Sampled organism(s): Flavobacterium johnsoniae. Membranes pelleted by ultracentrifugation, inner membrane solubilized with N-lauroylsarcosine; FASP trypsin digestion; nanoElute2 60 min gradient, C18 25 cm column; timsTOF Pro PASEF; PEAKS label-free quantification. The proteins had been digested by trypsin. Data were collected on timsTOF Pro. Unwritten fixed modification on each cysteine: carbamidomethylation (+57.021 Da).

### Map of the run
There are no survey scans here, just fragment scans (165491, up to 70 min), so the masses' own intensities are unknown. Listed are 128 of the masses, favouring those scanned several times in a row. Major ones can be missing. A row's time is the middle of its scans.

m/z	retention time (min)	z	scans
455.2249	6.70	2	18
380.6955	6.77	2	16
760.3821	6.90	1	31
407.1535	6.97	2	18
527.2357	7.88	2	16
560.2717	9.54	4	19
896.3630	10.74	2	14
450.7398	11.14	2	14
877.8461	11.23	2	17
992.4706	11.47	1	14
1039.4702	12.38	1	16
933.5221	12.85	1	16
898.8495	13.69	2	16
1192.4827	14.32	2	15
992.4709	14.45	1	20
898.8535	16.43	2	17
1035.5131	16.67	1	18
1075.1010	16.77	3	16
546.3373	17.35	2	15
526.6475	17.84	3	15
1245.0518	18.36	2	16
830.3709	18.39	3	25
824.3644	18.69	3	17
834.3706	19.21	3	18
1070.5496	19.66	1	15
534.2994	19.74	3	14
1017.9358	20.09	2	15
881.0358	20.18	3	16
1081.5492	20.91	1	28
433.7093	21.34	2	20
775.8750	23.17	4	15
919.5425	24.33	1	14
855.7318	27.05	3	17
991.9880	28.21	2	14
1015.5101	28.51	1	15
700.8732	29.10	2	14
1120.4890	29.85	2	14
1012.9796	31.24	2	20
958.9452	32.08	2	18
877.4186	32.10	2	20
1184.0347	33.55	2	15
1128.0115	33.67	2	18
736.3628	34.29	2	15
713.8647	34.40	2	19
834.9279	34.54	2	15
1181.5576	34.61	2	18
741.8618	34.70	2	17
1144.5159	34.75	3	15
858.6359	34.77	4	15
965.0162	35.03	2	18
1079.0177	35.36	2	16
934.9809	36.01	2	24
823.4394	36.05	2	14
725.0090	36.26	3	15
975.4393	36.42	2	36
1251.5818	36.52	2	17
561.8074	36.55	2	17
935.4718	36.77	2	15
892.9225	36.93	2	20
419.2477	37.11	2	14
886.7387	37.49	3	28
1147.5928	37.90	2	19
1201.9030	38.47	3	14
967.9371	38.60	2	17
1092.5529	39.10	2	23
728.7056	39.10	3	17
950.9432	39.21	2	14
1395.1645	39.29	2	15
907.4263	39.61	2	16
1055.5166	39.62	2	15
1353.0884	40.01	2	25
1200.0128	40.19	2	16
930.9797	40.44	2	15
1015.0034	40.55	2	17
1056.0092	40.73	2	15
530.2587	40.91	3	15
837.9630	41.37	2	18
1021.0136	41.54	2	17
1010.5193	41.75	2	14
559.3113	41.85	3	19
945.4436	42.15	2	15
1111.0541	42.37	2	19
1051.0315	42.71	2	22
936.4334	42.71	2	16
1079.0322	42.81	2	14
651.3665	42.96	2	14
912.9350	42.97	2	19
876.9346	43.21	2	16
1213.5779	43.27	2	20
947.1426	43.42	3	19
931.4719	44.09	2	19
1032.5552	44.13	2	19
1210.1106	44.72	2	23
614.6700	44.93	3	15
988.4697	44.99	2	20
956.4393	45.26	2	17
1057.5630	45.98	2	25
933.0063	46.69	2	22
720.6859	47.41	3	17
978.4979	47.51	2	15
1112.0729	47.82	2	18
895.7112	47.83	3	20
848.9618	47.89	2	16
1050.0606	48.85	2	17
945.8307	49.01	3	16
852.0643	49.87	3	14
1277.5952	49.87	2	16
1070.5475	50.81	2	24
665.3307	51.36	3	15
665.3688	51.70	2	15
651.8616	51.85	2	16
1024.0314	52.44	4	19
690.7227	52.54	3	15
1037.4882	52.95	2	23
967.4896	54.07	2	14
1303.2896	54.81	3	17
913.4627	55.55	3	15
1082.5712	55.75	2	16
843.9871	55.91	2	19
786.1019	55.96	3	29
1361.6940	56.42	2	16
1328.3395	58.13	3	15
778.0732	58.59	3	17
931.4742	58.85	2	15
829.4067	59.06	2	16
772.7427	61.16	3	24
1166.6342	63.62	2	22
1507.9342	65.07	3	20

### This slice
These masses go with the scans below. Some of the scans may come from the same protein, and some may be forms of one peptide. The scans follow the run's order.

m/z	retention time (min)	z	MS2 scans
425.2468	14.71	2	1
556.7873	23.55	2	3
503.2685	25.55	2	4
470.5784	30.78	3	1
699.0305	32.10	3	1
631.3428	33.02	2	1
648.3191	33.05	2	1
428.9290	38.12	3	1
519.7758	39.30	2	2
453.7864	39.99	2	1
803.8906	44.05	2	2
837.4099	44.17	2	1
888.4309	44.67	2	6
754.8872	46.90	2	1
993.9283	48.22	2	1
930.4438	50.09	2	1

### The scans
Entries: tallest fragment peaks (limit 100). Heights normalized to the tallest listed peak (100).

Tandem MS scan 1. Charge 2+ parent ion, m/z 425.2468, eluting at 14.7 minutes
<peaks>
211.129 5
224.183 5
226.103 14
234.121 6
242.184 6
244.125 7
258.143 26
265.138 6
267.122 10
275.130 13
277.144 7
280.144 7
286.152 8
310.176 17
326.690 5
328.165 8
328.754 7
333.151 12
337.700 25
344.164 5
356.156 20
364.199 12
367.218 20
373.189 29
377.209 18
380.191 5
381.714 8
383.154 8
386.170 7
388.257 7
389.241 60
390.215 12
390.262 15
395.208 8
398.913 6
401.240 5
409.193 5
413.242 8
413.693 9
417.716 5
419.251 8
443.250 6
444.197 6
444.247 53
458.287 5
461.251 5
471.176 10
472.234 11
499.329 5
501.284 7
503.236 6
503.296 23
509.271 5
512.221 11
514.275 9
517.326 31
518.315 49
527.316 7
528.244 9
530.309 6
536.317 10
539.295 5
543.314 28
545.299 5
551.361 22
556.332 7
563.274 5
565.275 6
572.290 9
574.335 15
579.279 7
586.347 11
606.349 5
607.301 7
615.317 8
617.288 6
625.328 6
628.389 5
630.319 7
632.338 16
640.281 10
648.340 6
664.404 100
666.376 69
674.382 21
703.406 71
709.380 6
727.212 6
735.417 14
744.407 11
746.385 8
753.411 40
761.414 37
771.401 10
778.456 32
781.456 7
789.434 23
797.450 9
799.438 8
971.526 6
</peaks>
Proposed peptide: ANFKIEK
Chance of being right: 0.95
Runners-up: none close
Fragment ions: 258.143 (y2-H2O), 333.151 (b3), 389.241 (y3), 390.215 (internal NFK), 461.251 (b4), 499.329 (y4-H2O), 503.296 (internal NFKI), 517.326 (y4), 556.332 (b5-H2O), 574.335 (b5), 664.404 (y5), 761.414 (y6-NH3), 778.456 (y6)

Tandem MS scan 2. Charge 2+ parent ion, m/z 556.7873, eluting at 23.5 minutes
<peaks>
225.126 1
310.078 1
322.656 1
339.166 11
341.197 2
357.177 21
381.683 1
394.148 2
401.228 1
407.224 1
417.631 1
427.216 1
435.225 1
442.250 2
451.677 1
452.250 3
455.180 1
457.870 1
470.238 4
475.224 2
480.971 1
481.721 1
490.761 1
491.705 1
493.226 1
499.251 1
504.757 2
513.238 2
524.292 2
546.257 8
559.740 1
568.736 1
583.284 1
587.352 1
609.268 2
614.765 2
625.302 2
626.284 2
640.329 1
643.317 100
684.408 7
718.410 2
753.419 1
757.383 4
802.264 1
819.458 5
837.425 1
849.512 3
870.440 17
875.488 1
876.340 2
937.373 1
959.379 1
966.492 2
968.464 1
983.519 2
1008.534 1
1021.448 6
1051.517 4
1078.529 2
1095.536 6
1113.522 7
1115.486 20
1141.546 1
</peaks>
Proposed peptide: ELNIPANADR
Chance of being right: 0.99
Runners-up: none close
Fragment ions: 225.126 (b2-H2O), 339.166 (b3-H2O), 357.177 (b3), 427.216 (y8-NH3++), 452.250 (b4-H2O), 475.224 (y4), 546.257 (y5), 625.302 (y6-H2O), 626.284 (y6-NH3), 643.317 (y6), 870.440 (y8), 966.492 (y9-NH3), 983.519 (y9)

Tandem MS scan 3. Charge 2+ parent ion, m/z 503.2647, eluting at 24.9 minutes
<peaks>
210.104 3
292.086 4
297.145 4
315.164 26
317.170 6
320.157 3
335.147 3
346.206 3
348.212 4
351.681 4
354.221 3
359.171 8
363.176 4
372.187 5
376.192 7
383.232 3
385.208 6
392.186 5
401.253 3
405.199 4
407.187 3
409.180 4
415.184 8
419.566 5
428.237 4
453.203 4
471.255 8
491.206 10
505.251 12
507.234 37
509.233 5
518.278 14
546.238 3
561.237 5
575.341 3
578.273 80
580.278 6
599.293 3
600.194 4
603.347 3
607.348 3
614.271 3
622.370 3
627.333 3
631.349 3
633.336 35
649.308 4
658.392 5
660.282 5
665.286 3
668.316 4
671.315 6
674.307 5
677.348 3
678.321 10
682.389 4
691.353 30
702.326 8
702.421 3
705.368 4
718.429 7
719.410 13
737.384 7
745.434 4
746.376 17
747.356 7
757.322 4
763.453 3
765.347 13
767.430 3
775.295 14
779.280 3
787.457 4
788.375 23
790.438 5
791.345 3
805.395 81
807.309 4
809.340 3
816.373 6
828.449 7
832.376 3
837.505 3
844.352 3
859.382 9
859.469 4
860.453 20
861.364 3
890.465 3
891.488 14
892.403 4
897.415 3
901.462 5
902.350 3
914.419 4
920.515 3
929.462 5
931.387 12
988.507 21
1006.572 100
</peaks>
Proposed peptide: SINLAMSNR
Chance of being right: 0.99
Runners-up: none close
Fragment ions: 315.164 (b3), 359.171 (y3-NH3), 376.192 (y3), 507.234 (y4), 561.237 (y5-NH3), 578.273 (y5), 691.353 (y6), 788.375 (y7-NH3), 805.395 (y7), 901.462 (y8-NH3)

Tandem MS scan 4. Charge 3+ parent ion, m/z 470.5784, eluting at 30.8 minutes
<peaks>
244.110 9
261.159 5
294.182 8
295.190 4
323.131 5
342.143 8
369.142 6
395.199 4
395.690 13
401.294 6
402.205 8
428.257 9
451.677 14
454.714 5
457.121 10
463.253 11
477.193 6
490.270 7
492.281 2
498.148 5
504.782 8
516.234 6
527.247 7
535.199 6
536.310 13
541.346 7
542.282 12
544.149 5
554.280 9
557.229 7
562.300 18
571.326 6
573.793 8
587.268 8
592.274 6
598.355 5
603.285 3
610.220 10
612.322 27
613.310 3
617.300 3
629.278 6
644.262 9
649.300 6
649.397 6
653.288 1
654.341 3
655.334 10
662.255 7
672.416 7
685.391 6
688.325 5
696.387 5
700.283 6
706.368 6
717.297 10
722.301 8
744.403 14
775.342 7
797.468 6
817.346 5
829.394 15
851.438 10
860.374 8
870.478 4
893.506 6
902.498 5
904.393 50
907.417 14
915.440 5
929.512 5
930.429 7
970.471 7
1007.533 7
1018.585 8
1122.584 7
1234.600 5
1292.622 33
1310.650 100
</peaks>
Proposed peptide: VSTDDDKIEIFK
Chance of being right: 0.99
Runners-up: none close
Fragment ions: 294.182 (y2), 536.310 (y4), 612.322 (y10++), 649.397 (y5), 1007.533 (y8), 1122.584 (y9), 1292.622 (y11-H2O), 1310.650 (y11)

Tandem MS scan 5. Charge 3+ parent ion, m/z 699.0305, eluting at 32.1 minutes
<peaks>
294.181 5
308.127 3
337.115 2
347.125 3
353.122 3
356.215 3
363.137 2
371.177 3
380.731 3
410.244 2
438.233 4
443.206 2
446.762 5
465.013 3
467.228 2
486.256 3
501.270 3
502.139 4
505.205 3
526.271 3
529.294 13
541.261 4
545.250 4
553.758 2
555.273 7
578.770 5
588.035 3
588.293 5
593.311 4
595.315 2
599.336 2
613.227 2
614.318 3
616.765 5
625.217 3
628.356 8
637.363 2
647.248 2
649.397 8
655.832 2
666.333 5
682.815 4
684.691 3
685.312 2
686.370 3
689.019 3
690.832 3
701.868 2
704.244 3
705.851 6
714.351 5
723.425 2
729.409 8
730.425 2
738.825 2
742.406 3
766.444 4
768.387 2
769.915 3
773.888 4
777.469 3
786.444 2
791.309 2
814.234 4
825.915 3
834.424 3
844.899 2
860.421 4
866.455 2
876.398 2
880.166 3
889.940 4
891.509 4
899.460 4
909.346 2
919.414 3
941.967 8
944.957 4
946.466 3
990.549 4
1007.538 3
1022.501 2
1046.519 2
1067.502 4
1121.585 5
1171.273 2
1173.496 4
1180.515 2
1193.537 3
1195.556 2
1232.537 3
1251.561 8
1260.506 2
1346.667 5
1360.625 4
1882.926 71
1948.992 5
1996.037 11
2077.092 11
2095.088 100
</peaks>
Against scan 4, this peptide measures about 685.36 Da heavier. Shared peaks include scan 4's y2, y5 and y8. Shifted by that mass: scan 4's y11 to 1996.037 (y17 here).
Proposed peptide: VLSEEKVSTDDDKIEIFK
Chance of being right: 0.99
Runners-up: none close
Fragment ions: 294.181 (y2), 356.215 (internal IEI), 380.731 (y6-NH3++), 446.762 (y7++), 486.256 (internal EEKV), 649.397 (y5), 655.832 (y11++), 686.370 (b6), 844.899 (b15++), 889.940 (y15-NH3++), 941.967 (y16++), 1007.538 (y8), 1882.926 (y16), 1948.992 (b17), 1996.037 (y17), 2095.088 (p)

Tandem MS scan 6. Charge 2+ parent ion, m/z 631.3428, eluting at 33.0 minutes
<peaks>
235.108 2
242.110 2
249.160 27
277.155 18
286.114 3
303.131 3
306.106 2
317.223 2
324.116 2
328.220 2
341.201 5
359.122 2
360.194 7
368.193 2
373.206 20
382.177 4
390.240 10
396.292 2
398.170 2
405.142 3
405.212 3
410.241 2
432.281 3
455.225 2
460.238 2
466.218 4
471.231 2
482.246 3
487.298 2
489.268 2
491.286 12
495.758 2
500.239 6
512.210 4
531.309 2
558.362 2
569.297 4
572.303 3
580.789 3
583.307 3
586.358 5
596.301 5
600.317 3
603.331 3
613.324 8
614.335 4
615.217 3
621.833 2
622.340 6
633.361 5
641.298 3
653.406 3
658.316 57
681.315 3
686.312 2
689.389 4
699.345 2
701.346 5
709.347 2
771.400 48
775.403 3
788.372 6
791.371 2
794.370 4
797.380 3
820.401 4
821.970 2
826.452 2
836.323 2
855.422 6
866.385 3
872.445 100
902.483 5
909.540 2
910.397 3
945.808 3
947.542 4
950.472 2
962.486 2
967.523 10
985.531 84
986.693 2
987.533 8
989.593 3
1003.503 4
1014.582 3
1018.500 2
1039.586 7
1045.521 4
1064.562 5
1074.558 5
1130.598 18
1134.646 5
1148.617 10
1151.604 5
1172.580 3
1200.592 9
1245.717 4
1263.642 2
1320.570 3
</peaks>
Proposed peptide: LYLTIGNNPEK
Chance of being right: 0.99
Runners-up: none close
Fragment ions: 249.160 (a2), 277.155 (b2), 286.114 (internal GNN), 373.206 (y3), 390.240 (b3), 491.286 (b4), 586.358 (b5-H2O), 622.340 (p-H2O++), 658.316 (y6), 771.400 (y7), 855.422 (y8-NH3), 872.445 (y8), 967.523 (y9-H2O), 985.531 (y9)

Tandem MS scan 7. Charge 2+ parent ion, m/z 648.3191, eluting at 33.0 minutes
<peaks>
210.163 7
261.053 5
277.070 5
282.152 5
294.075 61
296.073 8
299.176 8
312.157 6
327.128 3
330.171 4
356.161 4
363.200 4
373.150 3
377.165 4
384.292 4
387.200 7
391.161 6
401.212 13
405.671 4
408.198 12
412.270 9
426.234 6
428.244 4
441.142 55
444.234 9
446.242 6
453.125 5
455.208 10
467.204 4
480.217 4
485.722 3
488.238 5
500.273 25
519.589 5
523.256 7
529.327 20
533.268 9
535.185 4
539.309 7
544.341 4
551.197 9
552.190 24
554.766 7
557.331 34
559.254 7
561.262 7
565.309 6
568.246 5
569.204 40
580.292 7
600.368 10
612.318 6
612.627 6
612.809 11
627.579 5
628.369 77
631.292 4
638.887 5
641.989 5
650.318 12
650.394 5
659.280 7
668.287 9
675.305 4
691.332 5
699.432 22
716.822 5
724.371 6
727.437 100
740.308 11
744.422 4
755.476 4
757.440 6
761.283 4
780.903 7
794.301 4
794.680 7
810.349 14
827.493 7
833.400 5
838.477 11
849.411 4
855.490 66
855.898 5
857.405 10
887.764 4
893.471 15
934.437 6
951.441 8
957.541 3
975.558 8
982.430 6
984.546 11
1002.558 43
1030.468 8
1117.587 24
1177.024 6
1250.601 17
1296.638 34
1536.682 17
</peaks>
Proposed peptide: KVSEIAVQFDC
Chance of being right: 0.99
Runners-up: none close
Fragment ions: 210.163 (b2-H2O), 294.075 (y2), 391.161 (internal QFD), 426.234 (b4-H2O), 428.244 (b8++), 441.142 (y3), 446.242 (internal AVQF), 539.309 (b5-H2O), 551.197 (y4-H2O), 557.331 (b5), 569.204 (y4), 600.368 (a6), 628.369 (b6), 727.437 (b7), 827.493 (a8), 838.477 (b8-NH3), 855.490 (b8), 984.546 (b9-H2O), 1002.558 (b9), 1117.587 (b10)

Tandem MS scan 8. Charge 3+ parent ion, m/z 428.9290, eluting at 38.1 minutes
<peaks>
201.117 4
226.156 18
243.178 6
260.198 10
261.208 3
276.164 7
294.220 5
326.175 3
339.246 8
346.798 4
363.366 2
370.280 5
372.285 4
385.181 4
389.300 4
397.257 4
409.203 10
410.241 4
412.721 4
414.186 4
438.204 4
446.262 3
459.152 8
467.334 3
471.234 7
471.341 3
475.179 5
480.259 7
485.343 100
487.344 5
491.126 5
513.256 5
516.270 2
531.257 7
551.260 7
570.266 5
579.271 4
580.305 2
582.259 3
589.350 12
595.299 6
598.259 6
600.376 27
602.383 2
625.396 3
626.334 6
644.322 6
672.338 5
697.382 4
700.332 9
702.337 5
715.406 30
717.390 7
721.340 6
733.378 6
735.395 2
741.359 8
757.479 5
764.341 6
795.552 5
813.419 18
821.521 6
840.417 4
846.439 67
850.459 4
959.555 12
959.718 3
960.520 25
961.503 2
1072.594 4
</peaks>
Proposed peptide: VLLLMDDPKLK
Chance of being right: 0.90
Runners-up: none close
Fragment ions: 226.156 (internal PK), 243.178 (y4++), 260.198 (y2), 370.280 (y3-H2O), 459.152 (internal MDDP), 467.334 (y4-H2O), 480.259 (y8++), 485.343 (y4), 600.376 (y5), 697.382 (y6-H2O), 715.406 (y6), 846.439 (y7), 1072.594 (y9)

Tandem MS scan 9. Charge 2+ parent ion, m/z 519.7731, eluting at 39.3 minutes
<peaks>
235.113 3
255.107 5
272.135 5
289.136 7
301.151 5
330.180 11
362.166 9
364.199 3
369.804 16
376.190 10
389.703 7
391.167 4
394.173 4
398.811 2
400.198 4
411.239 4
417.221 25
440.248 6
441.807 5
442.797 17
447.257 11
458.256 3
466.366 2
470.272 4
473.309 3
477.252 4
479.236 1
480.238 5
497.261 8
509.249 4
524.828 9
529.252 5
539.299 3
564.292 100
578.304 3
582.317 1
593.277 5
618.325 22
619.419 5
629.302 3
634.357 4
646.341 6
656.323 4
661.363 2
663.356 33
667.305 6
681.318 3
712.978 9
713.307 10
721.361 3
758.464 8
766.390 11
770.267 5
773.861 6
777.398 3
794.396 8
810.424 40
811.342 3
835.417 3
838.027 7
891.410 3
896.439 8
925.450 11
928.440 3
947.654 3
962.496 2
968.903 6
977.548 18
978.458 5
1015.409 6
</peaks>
Proposed peptide: LDFVFGANR
Chance of being right: 0.99
Runners-up: none close
Fragment ions: 272.135 (y2-NH3), 376.190 (b3), 400.198 (y4-NH3), 417.221 (y4), 564.292 (y5), 663.356 (y6), 810.424 (y7), 925.450 (y8)

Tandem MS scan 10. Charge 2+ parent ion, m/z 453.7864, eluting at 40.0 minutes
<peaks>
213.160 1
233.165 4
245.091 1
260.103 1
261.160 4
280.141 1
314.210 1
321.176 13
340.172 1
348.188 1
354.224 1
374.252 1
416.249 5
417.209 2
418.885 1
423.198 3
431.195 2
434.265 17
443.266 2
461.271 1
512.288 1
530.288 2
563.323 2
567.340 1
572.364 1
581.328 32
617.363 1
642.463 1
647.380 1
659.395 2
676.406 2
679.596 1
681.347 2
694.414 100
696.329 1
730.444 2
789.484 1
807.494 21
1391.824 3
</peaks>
Proposed peptide: VILFLSSK
Chance of being right: 0.99
Runners-up: none close
Fragment ions: 213.160 (b2), 233.165 (internal LF-CO), 261.160 (internal LF), 321.176 (y3), 416.249 (y4-H2O), 434.265 (y4), 563.323 (y5-H2O), 581.328 (y5), 676.406 (y6-H2O), 694.414 (y6), 789.484 (y7-H2O), 807.494 (y7)

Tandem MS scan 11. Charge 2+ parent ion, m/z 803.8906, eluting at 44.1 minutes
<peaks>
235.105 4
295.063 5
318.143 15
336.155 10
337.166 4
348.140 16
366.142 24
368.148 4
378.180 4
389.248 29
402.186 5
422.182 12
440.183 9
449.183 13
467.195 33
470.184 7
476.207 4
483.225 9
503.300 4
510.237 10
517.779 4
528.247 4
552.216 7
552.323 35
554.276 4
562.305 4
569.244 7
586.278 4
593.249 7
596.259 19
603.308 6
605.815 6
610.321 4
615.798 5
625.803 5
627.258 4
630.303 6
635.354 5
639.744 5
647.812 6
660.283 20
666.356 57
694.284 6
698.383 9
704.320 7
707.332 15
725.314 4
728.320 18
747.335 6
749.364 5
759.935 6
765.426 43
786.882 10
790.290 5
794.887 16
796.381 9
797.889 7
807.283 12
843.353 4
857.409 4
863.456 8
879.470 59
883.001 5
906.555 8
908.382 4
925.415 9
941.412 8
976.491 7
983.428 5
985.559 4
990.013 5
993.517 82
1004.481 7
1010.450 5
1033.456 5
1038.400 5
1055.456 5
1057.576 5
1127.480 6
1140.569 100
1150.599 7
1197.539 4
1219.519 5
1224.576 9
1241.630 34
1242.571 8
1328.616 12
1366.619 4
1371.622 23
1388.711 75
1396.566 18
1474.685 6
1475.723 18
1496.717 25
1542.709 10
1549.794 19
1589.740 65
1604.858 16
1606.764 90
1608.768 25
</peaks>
Proposed peptide: MSFTFNNVNYTLR
Chance of being right: 0.99
Runners-up: none close
Fragment ions: 235.105 (internal SF), 318.143 (internal SFT-H2O), 336.155 (internal SFT), 348.140 (b3-H2O), 366.142 (b3), 389.248 (y3), 449.183 (b4-H2O), 467.195 (b4), 483.225 (internal SFTF), 510.237 (internal FTFN), 552.323 (y4), 596.259 (b5-H2O), 666.356 (y5), 728.320 (b6), 765.426 (y6), 794.887 (p-H2O++), 879.470 (y7), 941.412 (b8), 976.491 (y8-NH3), 993.517 (y8), 1055.456 (b9), 1140.569 (y9), 1241.630 (y10), 1388.711 (y11), 1475.723 (y12), 1606.764 (p)

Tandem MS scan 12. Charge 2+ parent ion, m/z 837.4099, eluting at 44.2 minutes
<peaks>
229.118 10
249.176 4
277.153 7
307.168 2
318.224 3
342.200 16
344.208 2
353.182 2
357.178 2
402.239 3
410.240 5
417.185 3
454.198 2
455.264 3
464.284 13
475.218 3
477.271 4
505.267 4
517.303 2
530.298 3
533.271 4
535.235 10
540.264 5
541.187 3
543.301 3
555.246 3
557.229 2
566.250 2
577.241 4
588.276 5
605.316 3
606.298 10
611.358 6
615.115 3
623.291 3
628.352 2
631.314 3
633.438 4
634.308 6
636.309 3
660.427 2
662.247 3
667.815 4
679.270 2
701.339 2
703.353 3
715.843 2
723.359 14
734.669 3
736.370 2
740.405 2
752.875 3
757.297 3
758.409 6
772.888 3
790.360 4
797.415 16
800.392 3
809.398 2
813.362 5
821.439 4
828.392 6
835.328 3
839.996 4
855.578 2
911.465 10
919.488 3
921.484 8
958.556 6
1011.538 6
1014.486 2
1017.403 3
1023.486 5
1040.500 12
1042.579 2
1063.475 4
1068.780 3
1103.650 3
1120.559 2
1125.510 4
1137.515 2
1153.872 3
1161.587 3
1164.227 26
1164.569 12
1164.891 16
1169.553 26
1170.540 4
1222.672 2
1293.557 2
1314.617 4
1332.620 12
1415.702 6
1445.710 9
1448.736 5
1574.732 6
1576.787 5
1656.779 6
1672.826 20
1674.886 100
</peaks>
Proposed peptide: VELYEENGEFFLGK
Chance of being right: 0.99
Runners-up: none close
Fragment ions: 229.118 (b2), 342.200 (b3), 464.284 (y4), 477.271 (a4), 505.267 (b4), 611.358 (y5), 634.308 (b5), 723.359 (y12++), 740.405 (y6), 797.415 (y7), 828.392 (p-H2O++), 911.465 (y8), 1023.486 (y9-NH3), 1040.500 (y9), 1063.475 (b9), 1169.553 (y10), 1314.617 (y11-H2O), 1332.620 (y11), 1445.710 (y12), 1574.732 (y13)

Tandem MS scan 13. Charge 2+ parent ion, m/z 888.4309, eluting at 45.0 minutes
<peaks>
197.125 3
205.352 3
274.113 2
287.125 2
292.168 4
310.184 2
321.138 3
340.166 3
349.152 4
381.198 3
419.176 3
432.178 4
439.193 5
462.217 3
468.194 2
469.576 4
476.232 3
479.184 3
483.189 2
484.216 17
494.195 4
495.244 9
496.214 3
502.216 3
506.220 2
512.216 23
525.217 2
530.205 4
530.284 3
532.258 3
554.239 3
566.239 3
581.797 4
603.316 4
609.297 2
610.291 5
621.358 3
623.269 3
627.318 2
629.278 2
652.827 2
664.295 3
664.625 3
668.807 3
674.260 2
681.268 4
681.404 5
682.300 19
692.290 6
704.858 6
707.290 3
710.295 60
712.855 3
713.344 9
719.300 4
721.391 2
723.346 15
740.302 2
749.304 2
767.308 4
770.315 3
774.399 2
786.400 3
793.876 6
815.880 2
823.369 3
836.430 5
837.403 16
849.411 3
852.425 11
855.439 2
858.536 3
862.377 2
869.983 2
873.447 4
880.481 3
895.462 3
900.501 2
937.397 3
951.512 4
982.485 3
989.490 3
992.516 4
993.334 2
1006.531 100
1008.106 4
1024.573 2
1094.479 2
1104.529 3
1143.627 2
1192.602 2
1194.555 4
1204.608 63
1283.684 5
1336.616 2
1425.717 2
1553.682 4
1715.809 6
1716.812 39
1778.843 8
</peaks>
Proposed peptide: none found

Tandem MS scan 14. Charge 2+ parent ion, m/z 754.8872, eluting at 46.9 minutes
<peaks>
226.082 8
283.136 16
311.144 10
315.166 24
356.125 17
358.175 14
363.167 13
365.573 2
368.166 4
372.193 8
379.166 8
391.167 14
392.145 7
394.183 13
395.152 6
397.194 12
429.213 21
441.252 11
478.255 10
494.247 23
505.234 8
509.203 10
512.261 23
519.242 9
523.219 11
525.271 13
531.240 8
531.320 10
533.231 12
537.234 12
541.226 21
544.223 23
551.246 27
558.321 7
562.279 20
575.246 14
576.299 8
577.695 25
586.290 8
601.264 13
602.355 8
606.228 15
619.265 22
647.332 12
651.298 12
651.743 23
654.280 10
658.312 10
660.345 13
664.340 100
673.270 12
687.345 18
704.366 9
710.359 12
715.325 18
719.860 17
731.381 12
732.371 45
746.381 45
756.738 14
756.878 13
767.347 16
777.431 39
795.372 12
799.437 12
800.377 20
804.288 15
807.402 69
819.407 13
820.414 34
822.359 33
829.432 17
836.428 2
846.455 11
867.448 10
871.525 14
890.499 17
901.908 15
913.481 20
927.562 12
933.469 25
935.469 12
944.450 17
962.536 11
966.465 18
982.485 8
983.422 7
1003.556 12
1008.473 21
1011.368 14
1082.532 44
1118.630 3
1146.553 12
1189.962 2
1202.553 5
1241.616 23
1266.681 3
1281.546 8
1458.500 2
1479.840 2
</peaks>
Proposed peptide: NEFDILIPQTYR
Chance of being right: 0.90
Runners-up: none close
Fragment ions: 226.082 (b2-H2O), 363.167 (a3), 391.167 (b3), 601.264 (b5-H2O), 619.265 (b5), 664.340 (y5), 715.325 (b6-NH3), 746.381 (p-NH3++), 777.431 (y6), 890.499 (y7), 1118.630 (y9)

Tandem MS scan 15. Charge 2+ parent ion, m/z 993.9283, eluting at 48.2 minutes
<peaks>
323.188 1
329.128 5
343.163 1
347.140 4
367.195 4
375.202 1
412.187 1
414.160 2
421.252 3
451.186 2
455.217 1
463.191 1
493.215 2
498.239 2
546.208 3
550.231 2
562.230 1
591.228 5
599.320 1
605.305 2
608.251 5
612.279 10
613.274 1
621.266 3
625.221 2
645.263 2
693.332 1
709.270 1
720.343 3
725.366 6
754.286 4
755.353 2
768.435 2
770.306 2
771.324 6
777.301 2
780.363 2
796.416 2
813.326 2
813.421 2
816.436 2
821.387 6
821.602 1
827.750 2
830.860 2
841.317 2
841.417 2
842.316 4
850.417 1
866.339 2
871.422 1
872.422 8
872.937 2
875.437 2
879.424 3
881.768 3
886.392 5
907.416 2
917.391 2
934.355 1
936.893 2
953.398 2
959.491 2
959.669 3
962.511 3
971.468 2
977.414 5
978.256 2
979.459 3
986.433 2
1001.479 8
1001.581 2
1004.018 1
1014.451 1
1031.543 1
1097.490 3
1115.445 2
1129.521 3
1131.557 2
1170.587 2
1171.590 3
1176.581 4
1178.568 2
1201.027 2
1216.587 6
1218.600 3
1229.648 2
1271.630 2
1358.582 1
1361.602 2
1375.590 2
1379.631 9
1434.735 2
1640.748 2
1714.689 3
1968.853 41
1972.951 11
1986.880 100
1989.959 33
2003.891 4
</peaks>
Proposed peptide: QSMFNYSQEFLNMGYK
Chance of being right: 0.90
Runners-up: none close
Fragment ions: 329.128 (b3-H2O), 347.140 (b3), 367.195 (y3), 375.202 (internal FLN), 498.239 (y4), 591.228 (b5-NH3), 608.251 (b5), 612.279 (y5), 725.366 (y6), 754.286 (b6-NH3), 771.324 (b6), 841.317 (b7-NH3), 872.422 (y7), 886.392 (y14++), 1001.479 (y8), 1115.445 (b9), 1129.521 (y9), 1216.587 (y10), 1358.582 (b11-NH3), 1361.602 (y11-H2O), 1375.590 (b11), 1379.631 (y11), 1640.748 (y13), 1986.880 (p)

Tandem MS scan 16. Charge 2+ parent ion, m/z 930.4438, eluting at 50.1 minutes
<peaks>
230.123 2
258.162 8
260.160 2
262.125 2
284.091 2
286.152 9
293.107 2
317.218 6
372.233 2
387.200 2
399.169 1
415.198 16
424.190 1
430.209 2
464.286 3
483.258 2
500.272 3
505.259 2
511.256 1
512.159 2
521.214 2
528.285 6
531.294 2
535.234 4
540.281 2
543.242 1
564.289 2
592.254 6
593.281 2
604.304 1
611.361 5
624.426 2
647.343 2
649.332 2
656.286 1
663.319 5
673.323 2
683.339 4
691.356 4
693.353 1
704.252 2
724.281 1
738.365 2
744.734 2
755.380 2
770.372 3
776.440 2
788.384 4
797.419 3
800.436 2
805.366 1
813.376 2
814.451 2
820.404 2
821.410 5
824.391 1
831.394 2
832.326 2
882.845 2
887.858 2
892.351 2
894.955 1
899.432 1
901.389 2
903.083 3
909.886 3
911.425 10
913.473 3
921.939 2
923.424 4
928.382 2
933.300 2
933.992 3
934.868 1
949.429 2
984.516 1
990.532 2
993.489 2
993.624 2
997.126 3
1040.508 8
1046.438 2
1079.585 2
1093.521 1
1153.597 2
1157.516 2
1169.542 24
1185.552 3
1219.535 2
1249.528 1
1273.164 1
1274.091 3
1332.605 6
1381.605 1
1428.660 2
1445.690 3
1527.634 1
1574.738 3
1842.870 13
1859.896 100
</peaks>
Compared with scan 12, this peptide measures about 186.07 Da heavier. Recurring here: that scan's y4, y5, y7, y9, y10, y11, y12 and y13. Moved by the same mass: scan 12's b9 to 1249.528 (b10 here).
Proposed peptide: WVELYEENGEFFLGK
Chance of being right: 0.99
Runners-up: none close
Fragment ions: 258.162 (a2), 286.152 (b2), 317.218 (y3), 387.200 (a3), 415.198 (b3), 464.286 (y4), 528.285 (b4), 611.361 (y5), 673.323 (b5-H2O), 691.356 (b5), 797.419 (y7), 921.939 (p-NH3++), 949.429 (b7), 1040.508 (y9), 1046.438 (b8-NH3), 1169.542 (y10), 1249.528 (b10), 1332.605 (y11), 1428.660 (y12-NH3), 1445.690 (y12), 1574.738 (y13)

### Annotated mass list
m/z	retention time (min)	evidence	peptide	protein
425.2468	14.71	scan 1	ANFKIEK	Lipoprotein (A0A1M5JPG0)
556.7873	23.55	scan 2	ELNIPANADR	kmo
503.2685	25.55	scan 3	SINLAMSNR	kmo
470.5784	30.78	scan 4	VSTDDDKIEIFK	Lipoprotein (A0A1M5JPG0)
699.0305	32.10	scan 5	VLSEEKVSTDDDKIEIFK	Lipoprotein (A0A1M5JPG0)
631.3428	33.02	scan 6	LYLTIGNNPEK	Lipoprotein (A0A1M5JPG0)
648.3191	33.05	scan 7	KVSEIAVQFDC	Lipoprotein (A0A1M5JPG0)
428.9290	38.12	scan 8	VLLLMDDPKLK	Lipoprotein (A0A1M5JPG0)
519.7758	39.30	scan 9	LDFVFGANR	Lipoprotein (A0A1M5JPG0)
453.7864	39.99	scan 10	VILFLSSK	Lipoprotein (A0A1M5JPG0)
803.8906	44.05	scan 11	MSFTFNNVNYTLR	Lipoprotein (A0A1M5JPG0)
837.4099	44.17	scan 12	VELYEENGEFFLGK	Lipoprotein (A0A1M5JPG0)
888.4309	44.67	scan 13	unassigned	-
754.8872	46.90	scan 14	NEFDILIPQTYR	Lipoprotein (A0A1M5JPG0)
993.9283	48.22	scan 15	QSMFNYSQEFLNMGYK	kmo
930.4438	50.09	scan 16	WVELYEENGEFFLGK	Lipoprotein (A0A1M5JPG0)

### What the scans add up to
- Scans 1, 4, 5, 6, 7, 8, 9, 10, 11, 12, 14 and 16: 12 peptides of Lipoprotein (SAMN05444388_102637, A0A1M5JPG0). These scans cover residues 54-65, 80-101, 120-130, 150-162, 167-184, 191-201, 228-236, 243-250 and 259-269 of its 269 residues.
- Scans 2, 3 and 15: 3 peptides of Kynurenine 3-monooxygenase (kmo, A5FMP6). These scans cover residues 48-56 and 174-199 of its 446 residues.